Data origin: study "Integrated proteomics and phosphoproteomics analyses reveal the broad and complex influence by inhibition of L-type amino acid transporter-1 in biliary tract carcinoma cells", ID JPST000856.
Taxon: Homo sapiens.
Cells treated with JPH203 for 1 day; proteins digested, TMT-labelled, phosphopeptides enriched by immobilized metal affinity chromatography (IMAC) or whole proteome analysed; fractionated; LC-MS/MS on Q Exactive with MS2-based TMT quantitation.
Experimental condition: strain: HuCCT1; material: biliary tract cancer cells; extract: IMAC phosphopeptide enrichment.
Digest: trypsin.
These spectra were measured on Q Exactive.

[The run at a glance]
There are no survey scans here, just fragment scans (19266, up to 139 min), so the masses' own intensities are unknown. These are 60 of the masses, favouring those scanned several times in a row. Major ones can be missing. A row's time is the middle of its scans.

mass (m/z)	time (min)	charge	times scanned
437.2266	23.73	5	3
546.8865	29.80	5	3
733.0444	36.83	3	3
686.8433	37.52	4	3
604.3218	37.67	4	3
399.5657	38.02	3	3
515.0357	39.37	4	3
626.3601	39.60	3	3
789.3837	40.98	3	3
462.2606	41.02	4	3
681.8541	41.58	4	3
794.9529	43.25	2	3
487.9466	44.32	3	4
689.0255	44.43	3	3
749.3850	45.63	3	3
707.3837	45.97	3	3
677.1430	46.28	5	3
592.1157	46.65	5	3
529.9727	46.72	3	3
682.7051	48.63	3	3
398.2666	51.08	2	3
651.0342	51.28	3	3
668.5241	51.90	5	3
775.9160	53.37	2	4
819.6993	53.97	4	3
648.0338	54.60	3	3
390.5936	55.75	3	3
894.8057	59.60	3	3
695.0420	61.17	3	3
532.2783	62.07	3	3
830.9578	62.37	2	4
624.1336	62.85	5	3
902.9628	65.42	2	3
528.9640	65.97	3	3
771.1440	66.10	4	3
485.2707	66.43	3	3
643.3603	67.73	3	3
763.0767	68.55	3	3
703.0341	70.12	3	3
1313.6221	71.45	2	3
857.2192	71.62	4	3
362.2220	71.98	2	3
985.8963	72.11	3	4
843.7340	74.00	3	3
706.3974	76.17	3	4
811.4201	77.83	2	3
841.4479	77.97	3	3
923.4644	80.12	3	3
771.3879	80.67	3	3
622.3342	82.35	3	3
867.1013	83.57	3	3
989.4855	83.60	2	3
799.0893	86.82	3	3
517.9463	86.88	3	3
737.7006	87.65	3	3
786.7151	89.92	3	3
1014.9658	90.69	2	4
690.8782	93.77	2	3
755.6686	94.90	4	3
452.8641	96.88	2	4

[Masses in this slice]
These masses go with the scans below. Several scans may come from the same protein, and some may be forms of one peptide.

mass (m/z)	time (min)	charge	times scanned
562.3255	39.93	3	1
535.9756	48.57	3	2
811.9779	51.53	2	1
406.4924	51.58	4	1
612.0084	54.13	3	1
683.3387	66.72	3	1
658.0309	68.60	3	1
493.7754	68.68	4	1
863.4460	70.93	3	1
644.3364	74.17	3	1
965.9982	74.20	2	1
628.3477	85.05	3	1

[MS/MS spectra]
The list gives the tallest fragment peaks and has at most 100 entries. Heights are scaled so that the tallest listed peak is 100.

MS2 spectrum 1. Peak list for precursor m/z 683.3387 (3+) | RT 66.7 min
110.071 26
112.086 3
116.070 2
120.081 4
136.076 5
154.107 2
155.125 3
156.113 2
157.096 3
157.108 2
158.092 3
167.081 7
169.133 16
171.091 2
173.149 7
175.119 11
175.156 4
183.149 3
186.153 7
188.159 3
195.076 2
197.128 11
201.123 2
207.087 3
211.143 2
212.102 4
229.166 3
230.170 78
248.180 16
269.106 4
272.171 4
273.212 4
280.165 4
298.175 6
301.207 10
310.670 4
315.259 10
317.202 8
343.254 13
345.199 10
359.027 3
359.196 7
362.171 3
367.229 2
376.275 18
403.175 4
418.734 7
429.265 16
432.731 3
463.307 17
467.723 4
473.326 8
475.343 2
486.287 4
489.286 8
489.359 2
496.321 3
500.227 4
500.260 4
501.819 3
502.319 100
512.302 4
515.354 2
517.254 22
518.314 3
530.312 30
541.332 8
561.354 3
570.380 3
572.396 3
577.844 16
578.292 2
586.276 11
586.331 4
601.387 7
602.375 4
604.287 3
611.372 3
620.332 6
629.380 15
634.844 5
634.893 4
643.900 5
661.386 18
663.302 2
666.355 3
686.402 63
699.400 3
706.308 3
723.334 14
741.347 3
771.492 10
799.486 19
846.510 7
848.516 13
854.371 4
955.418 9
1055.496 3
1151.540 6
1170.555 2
Top candidate: [TMT6plex]-AQTVGLPVTMHS[Phospho]PNMR (98%)
Protein: Serine/threonine-protein kinase SIK2 (SIK2, Q9H0K1)
Interpreted peaks: y1 (175.119), y4 (517.254), b1 (301.207), b2 (429.265), b3 (530.312), b4 (629.380), b5 (686.402), b6 (799.486), y1-H2O (157.108), y1-NH3 (158.092), y3-NH3 (403.175), y4-NH3 (500.227), y5-H3PO4 (586.276), y6-H3PO4 (723.334), y6-H3PO4++ (362.171), y7-H3PO4 (854.371), y8-H3PO4 (955.418), y10-H3PO4 (1151.540), b3-H2O (512.302), b4-H2O (611.372), a1 (273.212), a3 (502.319), a4 (601.387), a6 (771.492), int. VG (157.096), int. PV-CO (169.133), int. LP-CO (183.149), int. PV (197.128), int. TV (201.123), int. LP (211.143), int. PN (212.102), int. MH (269.106), int. PVT-H2O (280.165), int. PVT (298.175), immonium H (110.071), immonium R-NH3 (112.086), intact tag (230.170)

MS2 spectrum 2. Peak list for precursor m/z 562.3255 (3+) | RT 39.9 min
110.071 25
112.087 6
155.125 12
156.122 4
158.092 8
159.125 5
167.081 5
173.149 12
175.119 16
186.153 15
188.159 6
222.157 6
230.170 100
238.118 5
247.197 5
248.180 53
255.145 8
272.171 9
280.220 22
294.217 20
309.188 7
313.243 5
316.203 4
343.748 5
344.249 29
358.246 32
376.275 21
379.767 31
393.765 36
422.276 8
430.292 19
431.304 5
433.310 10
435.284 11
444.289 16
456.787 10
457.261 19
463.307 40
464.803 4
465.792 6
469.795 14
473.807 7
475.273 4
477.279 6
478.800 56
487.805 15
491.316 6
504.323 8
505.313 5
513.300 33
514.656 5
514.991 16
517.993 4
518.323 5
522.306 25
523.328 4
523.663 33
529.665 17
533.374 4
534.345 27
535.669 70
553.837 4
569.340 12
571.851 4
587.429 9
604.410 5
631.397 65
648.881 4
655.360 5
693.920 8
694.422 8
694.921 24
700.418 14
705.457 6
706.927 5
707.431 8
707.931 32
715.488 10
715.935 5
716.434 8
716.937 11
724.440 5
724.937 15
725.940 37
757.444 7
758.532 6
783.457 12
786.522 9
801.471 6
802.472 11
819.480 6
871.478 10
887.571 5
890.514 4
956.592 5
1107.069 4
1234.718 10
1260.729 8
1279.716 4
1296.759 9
Top candidate: [TMT6plex]-K[TMT6plex]QATS[Phospho]PASK[TMT6plex] (99%)
Protein: Nucleolar transcription factor 1 (UBTF, P17480)
Interpreted peaks: y1 (376.275), y2 (463.307), y3 (534.345), y4 (631.397), y4++ (316.203), b1 (587.429), b1++ (294.217), b2 (715.488), b2++ (358.246), b3 (786.522), b3++ (393.765), b4 (887.571), b4++ (444.289), y5-H3PO4 (700.418), y6-H3PO4 (801.471), b4-H2O++ (435.284), b5-H3PO4 (956.592), b5-H3PO4++ (478.800), a3 (758.532), p-H3PO4+++ (529.665), intact tag (230.170)

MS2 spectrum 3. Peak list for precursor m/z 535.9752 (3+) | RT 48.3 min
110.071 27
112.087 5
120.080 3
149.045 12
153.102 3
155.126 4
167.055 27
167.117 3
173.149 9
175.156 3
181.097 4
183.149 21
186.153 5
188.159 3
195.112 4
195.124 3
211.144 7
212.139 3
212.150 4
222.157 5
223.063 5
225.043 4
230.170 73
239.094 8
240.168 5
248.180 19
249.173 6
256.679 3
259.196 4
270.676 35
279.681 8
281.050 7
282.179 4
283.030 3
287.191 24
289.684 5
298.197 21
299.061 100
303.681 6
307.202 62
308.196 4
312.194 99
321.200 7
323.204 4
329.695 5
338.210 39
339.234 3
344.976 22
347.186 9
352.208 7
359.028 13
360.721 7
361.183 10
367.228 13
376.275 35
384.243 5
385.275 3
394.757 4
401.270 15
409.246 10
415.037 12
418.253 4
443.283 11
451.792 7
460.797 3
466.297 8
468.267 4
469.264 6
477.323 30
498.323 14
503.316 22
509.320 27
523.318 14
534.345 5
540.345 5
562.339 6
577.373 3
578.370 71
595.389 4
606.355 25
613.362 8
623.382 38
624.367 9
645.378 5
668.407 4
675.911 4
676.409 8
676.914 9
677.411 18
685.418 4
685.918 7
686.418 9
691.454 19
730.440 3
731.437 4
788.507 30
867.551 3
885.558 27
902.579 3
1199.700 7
Top candidate: [TMT6plex]-GPRT[Phospho]PPITTK[TMT6plex] (99%)
Protein: Zinc finger CCCH domain-containing protein 13 (ZC3H13, Q5T200)
Interpreted peaks: y1 (376.275), y2 (477.323), y3 (578.370), y4 (691.454), y5 (788.507), y5++ (394.757), y6 (885.558), y6++ (443.283), b1 (287.191), b2 (384.243), b3 (540.345), b3++ (270.676), b4++ (361.183), y6-H2O (867.551), b3-NH3 (523.318), b4-H3PO4 (623.382), b4-H3PO4++ (312.194), b5-H3PO4++ (360.721), b6-H3PO4++ (409.246), a1 (259.196), p-H3PO4+++ (503.316), int. PPI (308.196), immonium R-NH3 (112.087), intact tag (230.170)

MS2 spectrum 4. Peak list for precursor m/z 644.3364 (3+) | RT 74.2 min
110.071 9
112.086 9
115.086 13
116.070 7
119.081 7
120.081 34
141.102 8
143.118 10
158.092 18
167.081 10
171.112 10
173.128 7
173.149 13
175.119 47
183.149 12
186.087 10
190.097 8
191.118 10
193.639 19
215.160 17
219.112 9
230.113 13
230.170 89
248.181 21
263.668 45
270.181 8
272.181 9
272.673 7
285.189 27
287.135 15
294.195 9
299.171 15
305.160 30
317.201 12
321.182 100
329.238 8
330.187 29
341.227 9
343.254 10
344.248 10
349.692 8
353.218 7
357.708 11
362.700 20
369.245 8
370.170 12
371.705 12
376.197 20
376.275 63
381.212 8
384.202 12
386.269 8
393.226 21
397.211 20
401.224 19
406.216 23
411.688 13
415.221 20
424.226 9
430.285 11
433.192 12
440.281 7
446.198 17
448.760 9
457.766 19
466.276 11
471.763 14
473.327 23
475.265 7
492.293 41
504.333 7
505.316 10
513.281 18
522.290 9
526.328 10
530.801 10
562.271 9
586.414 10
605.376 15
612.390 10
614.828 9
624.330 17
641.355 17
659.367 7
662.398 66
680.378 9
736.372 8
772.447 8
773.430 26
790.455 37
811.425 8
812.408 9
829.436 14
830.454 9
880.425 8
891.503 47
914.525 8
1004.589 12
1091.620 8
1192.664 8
Top candidate: [TMT6plex]-RAS[Phospho]DTSLTQGIVAFR (95%)
Protein: Serine/threonine-protein kinase SIK2 (SIK2, Q9H0K1)
Interpreted peaks: y1 (175.119), y3 (393.226), y4 (492.293), y5 (605.376), y6 (662.398), y7 (790.455), y8 (891.503), y9 (1004.589), y10 (1091.620), y11 (1192.664), b1 (386.269), b1++ (193.639), b4++ (370.170), y1-NH3 (158.092), y2-NH3 (305.160), y3-NH3 (376.197), y4-NH3 (475.265), y7-NH3 (773.430), b2-NH3 (440.281), b3-H3PO4 (526.328), b3-H3PO4++ (263.668), b4-H3PO4 (641.355), b4-H3PO4++ (321.182), b5-H3PO4++ (371.705), b5-H2O++ (411.688), b6-H3PO4 (829.436), b6-H3PO4++ (415.221), b7-H3PO4++ (471.763), b8-H3PO4++ (522.290), b8-H2O++ (562.271), b10-H3PO4++ (614.828), int. GI-CO (143.118), int. GI (171.112), int. QG (186.087), int. AF-CO (191.118), int. AF (219.112), int. TQ (230.113), int. GIV (270.181), int. TQG (287.135), int. QGI (299.171), immonium R-NH3 (112.086), immonium F (120.081), intact tag (230.170)

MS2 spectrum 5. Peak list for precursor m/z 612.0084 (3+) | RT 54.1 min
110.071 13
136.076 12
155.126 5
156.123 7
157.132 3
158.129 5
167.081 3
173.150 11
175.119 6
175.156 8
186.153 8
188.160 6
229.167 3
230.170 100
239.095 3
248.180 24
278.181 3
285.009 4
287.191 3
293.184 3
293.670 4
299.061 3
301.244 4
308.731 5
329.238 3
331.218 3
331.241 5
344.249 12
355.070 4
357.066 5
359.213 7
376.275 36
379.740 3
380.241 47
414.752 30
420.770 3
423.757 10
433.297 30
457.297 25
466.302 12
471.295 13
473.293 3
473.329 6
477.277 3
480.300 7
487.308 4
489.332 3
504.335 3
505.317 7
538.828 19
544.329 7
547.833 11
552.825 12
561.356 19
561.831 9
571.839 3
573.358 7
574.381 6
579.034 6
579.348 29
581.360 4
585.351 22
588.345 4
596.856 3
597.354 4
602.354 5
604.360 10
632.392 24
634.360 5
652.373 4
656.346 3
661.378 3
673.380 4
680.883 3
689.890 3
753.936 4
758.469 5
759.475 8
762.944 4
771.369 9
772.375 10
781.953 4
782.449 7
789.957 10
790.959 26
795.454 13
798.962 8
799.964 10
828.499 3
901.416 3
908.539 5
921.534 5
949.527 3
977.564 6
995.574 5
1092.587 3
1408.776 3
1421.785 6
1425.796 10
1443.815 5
Top candidate: [TMT6plex]-GK[TMT6plex]DS[Phospho]LYAQGK[TMT6plex] (99%)
Protein: Large ribosomal subunit protein eL42 (RPL36A, P83881)
Interpreted peaks: y1 (376.275), y2 (433.297), y3 (561.356), y4 (632.392), y5 (795.454), y6 (908.539), b1 (287.191), b3 (759.475), b3++ (380.241), y3-NH3 (544.329), y7-H3PO4 (977.564), y8-H3PO4 (1092.587), b4-H3PO4 (828.499), b4-H3PO4++ (414.752), b5-H3PO4++ (471.295), b6-H3PO4++ (552.825), b7-H3PO4++ (588.345), b8-H3PO4++ (652.373), b9-H3PO4++ (680.883), p-H3PO4+++ (579.348), immonium Y (136.076), intact tag (230.170)

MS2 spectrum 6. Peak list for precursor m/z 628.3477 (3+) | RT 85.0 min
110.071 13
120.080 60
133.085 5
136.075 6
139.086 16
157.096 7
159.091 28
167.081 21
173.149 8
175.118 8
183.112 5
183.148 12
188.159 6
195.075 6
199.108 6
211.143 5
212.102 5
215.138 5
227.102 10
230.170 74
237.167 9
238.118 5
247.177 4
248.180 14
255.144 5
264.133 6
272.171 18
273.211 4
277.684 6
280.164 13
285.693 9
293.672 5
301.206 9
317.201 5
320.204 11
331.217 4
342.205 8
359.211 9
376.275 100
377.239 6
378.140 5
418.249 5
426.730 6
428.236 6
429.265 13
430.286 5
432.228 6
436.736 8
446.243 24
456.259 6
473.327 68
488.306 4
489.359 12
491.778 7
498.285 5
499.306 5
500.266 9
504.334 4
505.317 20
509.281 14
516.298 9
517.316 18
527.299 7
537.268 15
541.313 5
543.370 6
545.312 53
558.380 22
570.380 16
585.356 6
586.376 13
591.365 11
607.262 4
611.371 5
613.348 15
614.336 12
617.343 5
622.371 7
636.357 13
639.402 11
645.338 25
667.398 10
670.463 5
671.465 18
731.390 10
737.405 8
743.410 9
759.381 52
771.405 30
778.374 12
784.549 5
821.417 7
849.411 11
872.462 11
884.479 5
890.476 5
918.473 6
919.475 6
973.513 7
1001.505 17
Top candidate: [TMT6plex]-AQSENLELLS[Phospho]LK[TMT6plex] (99%)
Protein: Hyccin (HYCC1, Q9BYI3)
Interpreted peaks: y1 (376.275), y2 (489.359), b1 (301.206), b2 (429.265), b3 (516.298), b4 (645.338), b5 (759.381), b6 (872.462), b7 (1001.505), y3-H3PO4 (558.380), y4-H3PO4 (671.465), y5-H3PO4 (784.549), b3-H2O (498.285), a1 (273.211), a3 (488.306), a4 (617.343), a5 (731.390), a7 (973.513), intact tag (230.170)

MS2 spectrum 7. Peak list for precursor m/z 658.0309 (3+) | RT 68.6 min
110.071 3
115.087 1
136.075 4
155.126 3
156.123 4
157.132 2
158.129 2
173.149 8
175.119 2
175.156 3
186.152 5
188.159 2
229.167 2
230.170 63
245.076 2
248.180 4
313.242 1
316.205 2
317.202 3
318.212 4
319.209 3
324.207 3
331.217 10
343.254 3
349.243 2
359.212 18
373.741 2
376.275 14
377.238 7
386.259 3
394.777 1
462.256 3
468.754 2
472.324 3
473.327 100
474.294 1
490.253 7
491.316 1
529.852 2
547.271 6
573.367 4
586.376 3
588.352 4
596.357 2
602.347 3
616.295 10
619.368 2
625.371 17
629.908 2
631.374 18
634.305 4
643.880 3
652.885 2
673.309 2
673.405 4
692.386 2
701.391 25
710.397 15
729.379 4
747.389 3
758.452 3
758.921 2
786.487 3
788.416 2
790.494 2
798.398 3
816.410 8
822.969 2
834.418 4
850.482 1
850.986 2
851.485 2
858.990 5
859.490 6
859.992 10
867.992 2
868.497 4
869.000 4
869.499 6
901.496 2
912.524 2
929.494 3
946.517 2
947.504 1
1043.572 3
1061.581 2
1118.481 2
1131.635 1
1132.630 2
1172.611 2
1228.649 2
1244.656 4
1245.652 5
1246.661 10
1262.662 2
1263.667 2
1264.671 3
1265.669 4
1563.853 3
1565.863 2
Top candidate: [TMT6plex]-EMGSLS[Phospho]IK[TMT6plex]DPK[TMT6plex] (80%) / [TMT6plex]-EMGS[Phospho]LSIK[TMT6plex]DPK[TMT6plex] (15%)
These differ only in where the modification sits.
Protein: Serine/threonine-protein kinase 10 (STK10, O94804)
Interpreted peaks for the leading candidate: y1 (376.275), y2 (473.327), y3 (588.352), y5++ (529.852), b1 (359.212), b2 (490.253), b3 (547.271), b4 (634.305), b5 (747.389), y10-H3PO4++ (758.452), b4-H2O (616.295), b5-H2O (729.379), b6-H3PO4 (816.410), b7-H3PO4 (929.494), b8-H3PO4++ (643.880), b9-H3PO4++ (701.391), a1 (331.217), a2 (462.256), p-H3PO4+++ (625.371), int. IK[TMT6plex]D (586.376), intact tag (230.170)

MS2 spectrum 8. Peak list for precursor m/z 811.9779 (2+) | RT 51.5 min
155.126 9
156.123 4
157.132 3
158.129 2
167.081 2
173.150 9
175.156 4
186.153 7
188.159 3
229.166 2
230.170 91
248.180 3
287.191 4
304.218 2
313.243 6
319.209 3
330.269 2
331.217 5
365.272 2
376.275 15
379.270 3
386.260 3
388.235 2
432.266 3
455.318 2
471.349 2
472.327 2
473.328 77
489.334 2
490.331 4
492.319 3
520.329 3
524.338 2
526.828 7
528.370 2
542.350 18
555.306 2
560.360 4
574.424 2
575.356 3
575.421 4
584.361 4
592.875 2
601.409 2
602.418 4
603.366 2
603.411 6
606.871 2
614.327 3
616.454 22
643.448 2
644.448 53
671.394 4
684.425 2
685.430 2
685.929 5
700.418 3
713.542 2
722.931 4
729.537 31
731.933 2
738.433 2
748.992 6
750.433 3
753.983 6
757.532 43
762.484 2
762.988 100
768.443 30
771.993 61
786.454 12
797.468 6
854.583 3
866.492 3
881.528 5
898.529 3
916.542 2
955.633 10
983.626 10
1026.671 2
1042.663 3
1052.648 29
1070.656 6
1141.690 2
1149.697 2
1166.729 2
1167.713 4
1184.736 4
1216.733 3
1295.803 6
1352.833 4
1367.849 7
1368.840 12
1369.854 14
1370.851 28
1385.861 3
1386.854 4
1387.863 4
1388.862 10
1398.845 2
Top candidate: [TMT6plex]-GK[TMT6plex]LPES[Phospho]PK[TMT6plex] (99%)
Protein: Nucleolar transcription factor 1 (UBTF, P17480)
Interpreted peaks: y1 (376.275), y2 (473.328), b1 (287.191), b2 (644.448), b3 (757.532), b4 (854.583), b5 (983.626), b5++ (492.319), y2-H2O (455.318), y3-H3PO4 (542.350), y4-H3PO4 (671.394), y5-H3PO4 (768.443), y6-H3PO4 (881.528), b6-H3PO4 (1052.648), b6-H3PO4++ (526.828), b7-H3PO4 (1149.697), b7-H3PO4++ (575.356), a2 (616.454), a3 (729.537), a5 (955.633), p-H3PO4++ (762.988), int. K[TMT6plex]L (471.349), intact tag (230.170)

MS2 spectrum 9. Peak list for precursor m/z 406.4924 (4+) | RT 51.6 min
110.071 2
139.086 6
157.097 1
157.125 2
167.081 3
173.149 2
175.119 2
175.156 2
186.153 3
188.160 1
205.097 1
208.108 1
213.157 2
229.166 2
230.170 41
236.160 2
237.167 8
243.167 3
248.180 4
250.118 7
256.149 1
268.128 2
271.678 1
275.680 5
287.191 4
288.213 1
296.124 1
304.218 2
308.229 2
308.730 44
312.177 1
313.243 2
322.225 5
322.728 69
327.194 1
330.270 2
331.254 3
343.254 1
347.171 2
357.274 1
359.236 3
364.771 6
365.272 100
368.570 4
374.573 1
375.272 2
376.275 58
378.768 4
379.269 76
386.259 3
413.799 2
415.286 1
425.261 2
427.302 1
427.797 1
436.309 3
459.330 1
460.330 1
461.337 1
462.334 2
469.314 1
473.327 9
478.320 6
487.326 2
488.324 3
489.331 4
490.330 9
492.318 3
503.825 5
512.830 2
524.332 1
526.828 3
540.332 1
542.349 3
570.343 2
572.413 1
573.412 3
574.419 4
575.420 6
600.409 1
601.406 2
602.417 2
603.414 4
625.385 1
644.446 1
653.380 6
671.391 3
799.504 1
The same neutral mass as scan 8, in a different charge state and at about the same time. Shared peaks include scan 8's b1, b2, b5++, y1 and y2.
Top candidate: [TMT6plex]-GK[TMT6plex]LPES[Phospho]PK[TMT6plex] (99%)
Protein: Nucleolar transcription factor 1 (UBTF, P17480)
Interpreted peaks: y1 (376.275), y2 (473.327), y2++ (237.167), b1 (287.191), b2 (644.446), b2++ (322.728), b3++ (379.269), b4++ (427.797), b5++ (492.318), y3-H3PO4 (542.349), y3-H3PO4++ (271.678), y4-H3PO4 (671.391), b6-H3PO4++ (526.828), intact tag (230.170)

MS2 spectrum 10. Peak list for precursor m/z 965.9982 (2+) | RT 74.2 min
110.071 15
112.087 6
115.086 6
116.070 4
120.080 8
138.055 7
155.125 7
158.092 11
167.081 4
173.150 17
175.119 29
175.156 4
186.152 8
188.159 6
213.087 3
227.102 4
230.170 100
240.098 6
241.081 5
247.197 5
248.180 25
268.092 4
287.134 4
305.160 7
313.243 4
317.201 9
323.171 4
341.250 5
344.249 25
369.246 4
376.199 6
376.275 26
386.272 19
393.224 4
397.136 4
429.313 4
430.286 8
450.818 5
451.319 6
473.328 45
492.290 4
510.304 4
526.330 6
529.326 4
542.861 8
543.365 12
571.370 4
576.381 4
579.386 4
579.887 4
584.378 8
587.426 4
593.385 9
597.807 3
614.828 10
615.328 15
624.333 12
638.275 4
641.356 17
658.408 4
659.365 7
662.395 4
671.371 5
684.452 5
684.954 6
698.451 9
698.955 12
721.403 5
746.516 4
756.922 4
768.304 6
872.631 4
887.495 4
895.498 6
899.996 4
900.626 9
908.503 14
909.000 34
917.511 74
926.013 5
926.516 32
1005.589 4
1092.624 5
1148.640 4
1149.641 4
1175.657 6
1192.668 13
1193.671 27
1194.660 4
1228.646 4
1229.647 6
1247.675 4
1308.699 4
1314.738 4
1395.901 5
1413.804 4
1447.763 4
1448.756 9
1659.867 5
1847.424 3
Same neutral mass as scan 4, at another charge and at about the same time. The peaks in common include scan 4's b1, y1, y3, y4, y6 and y11.
Top candidate: [TMT6plex]-RAS[Phospho]DTSLTQGIVAFR (98%)
Protein: Serine/threonine-protein kinase SIK2 (SIK2, Q9H0K1)
Interpreted peaks: y1 (175.119), y3 (393.224), y4 (492.290), y6 (662.395), y11 (1192.668), b1 (386.272), y1-NH3 (158.092), y2-NH3 (305.160), y3-NH3 (376.199), y14-H3PO4 (1447.763), b3-H3PO4 (526.330), b4-H3PO4 (641.356), b10-H3PO4 (1228.646), b10-H3PO4++ (614.828), b11-H3PO4++ (671.371), a2 (429.313), immonium R-NH3 (112.087), immonium F (120.080), intact tag (230.170), b10-H3PO4++ M+1 (615.328), b10-H3PO4 M+1 (1229.647)

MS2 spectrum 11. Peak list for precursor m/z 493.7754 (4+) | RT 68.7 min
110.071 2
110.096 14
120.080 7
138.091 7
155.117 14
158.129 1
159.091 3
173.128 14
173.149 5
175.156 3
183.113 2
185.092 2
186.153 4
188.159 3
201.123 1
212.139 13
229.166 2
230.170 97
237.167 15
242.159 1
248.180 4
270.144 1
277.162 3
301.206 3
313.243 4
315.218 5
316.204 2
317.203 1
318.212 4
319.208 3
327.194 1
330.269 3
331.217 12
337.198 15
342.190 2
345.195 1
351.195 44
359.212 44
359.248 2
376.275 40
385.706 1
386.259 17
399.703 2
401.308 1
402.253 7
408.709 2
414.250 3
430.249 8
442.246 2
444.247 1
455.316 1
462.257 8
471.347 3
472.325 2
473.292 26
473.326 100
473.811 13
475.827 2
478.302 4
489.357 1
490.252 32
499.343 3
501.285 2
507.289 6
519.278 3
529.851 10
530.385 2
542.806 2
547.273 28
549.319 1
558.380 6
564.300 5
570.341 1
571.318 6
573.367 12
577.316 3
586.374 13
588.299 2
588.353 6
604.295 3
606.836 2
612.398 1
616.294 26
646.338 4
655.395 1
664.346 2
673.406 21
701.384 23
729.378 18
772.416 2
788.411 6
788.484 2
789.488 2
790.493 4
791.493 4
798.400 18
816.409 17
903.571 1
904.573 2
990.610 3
Top candidate: [TMT6plex]-EMGS[Phospho]LSIK[TMT6plex]DPK[TMT6plex] (95%)
Protein: Serine/threonine-protein kinase 10 (STK10, O94804)
Interpreted peaks: y1 (376.275), y2 (473.326), y2++ (237.167), y3 (588.353), y5++ (529.851), y6++ (573.367), b1 (359.212), b2 (490.252), b3 (547.273), y1-NH3 (359.248), y2-H2O (455.316), y3-H2O (570.341), b4-H3PO4 (616.294), b5-H3PO4 (729.378), b6-H3PO4 (816.409), a1 (331.217), a2 (462.257), a3 (519.278), int. LS-CO (173.128), int. LS-H2O (183.113), int. LS (201.123), int. IK[TMT6plex] (471.347), int. K[TMT6plex]D (473.292), int. SIK[TMT6plex] (558.380), int. IK[TMT6plex]D (586.374), int. SIK[TMT6plex]D (673.406), intact tag (230.170)

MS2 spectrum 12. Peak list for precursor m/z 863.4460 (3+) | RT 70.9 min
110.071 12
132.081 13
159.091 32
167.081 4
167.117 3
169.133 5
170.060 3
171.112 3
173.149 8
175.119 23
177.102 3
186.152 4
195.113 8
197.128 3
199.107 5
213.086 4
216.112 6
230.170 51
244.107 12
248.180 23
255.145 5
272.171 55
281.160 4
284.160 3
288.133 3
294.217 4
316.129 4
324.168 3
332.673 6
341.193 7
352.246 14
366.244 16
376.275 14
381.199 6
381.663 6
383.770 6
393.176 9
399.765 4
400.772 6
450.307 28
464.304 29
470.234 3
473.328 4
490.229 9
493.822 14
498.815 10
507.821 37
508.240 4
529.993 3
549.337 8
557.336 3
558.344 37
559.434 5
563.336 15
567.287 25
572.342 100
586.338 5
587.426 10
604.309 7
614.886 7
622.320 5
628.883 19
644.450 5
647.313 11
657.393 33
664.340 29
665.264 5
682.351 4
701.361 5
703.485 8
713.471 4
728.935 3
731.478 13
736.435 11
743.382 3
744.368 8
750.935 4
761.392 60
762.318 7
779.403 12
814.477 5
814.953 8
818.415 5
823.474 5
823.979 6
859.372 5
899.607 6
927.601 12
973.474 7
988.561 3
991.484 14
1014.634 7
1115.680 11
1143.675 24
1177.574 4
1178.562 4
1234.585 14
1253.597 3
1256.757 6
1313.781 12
Top candidate: [TMT6plex]-K[TMT6plex]GSPVSEIGWETPPPES[Phospho]PR (99%)
Protein: Beta-1-syntrophin (SNTB1, Q13884)
Interpreted peaks: y1 (175.119), y2 (272.171), y5 (665.264), y6 (762.318), y6++ (381.663), y7 (859.372), b1 (587.426), b1++ (294.217), b2 (644.450), b3 (731.478), b3++ (366.244), b5 (927.601), b5++ (464.304), b6 (1014.634), b6++ (507.821), b7 (1143.675), b7++ (572.342), b8 (1256.757), b8++ (628.883), b9 (1313.781), b9++ (657.393), b11++ (814.953), y2-NH3 (255.145), y3-H3PO4 (341.193), y4-H3PO4 (470.234), y5-H3PO4 (567.287), y6-H3PO4 (664.340), y6-H3PO4++ (332.673), y7-H3PO4 (761.392), y7-H3PO4++ (381.199), y9-H3PO4 (991.484), y11-H3PO4 (1234.585), b3-H2O (713.471), b6-H2O++ (498.815), b7-H2O++ (563.336), a1 (559.434), a3 (703.485), a5 (899.607), a7 (1115.680), int. PP-CO (167.117), int. PV-CO (169.133), int. IG (171.112), int. PP (195.113), int. PV (197.128), int. TP (199.107), int. GW-CO (216.112), int. GW (244.107), int. SPV (284.160), int. WE-CO (288.133), int. WE (316.129), immonium W (159.091), intact tag (230.170)

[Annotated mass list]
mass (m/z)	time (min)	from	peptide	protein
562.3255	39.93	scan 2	[TMT6plex]-K[TMT6plex]QATS[Phospho]PASK[TMT6plex]	UBTF
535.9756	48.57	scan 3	[TMT6plex]-GPRT[Phospho]PPITTK[TMT6plex]	ZC3H13
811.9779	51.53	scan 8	[TMT6plex]-GK[TMT6plex]LPES[Phospho]PK[TMT6plex]	UBTF
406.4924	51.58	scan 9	[TMT6plex]-GK[TMT6plex]LPES[Phospho]PK[TMT6plex]	UBTF
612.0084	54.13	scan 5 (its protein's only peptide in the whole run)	[TMT6plex]-GK[TMT6plex]DS[Phospho]LYAQGK[TMT6plex]	RPL36A (rests on one peptide)
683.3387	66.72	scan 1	[TMT6plex]-AQTVGLPVTMHS[Phospho]PNMR	SIK2
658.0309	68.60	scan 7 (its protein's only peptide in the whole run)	[TMT6plex]-EMGSLS[Phospho]IK[TMT6plex]DPK[TMT6plex] (site uncertain)	STK10 (rests on one peptide)
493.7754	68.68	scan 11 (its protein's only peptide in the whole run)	[TMT6plex]-EMGS[Phospho]LSIK[TMT6plex]DPK[TMT6plex]	STK10 (rests on one peptide)
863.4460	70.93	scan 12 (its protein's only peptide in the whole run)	[TMT6plex]-K[TMT6plex]GSPVSEIGWETPPPES[Phospho]PR	SNTB1 (rests on one peptide)
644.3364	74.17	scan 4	[TMT6plex]-RAS[Phospho]DTSLTQGIVAFR	SIK2
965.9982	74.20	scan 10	[TMT6plex]-RAS[Phospho]DTSLTQGIVAFR	SIK2
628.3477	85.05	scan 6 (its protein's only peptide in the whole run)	[TMT6plex]-AQSENLELLS[Phospho]LK[TMT6plex]	HYCC1 (rests on one peptide)

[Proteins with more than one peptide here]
- Scans 1, 4 and 10: 2 peptides of Serine/threonine-protein kinase SIK2 (SIK2, Q9H0K1). These scans cover residues 368-383 and 585-599 of its 926 residues.
- Scans 2, 8 and 9: 2 peptides of Nucleolar transcription factor 1 (UBTF, P17480). These scans cover residues 385-393 and 479-486 of its 764 residues.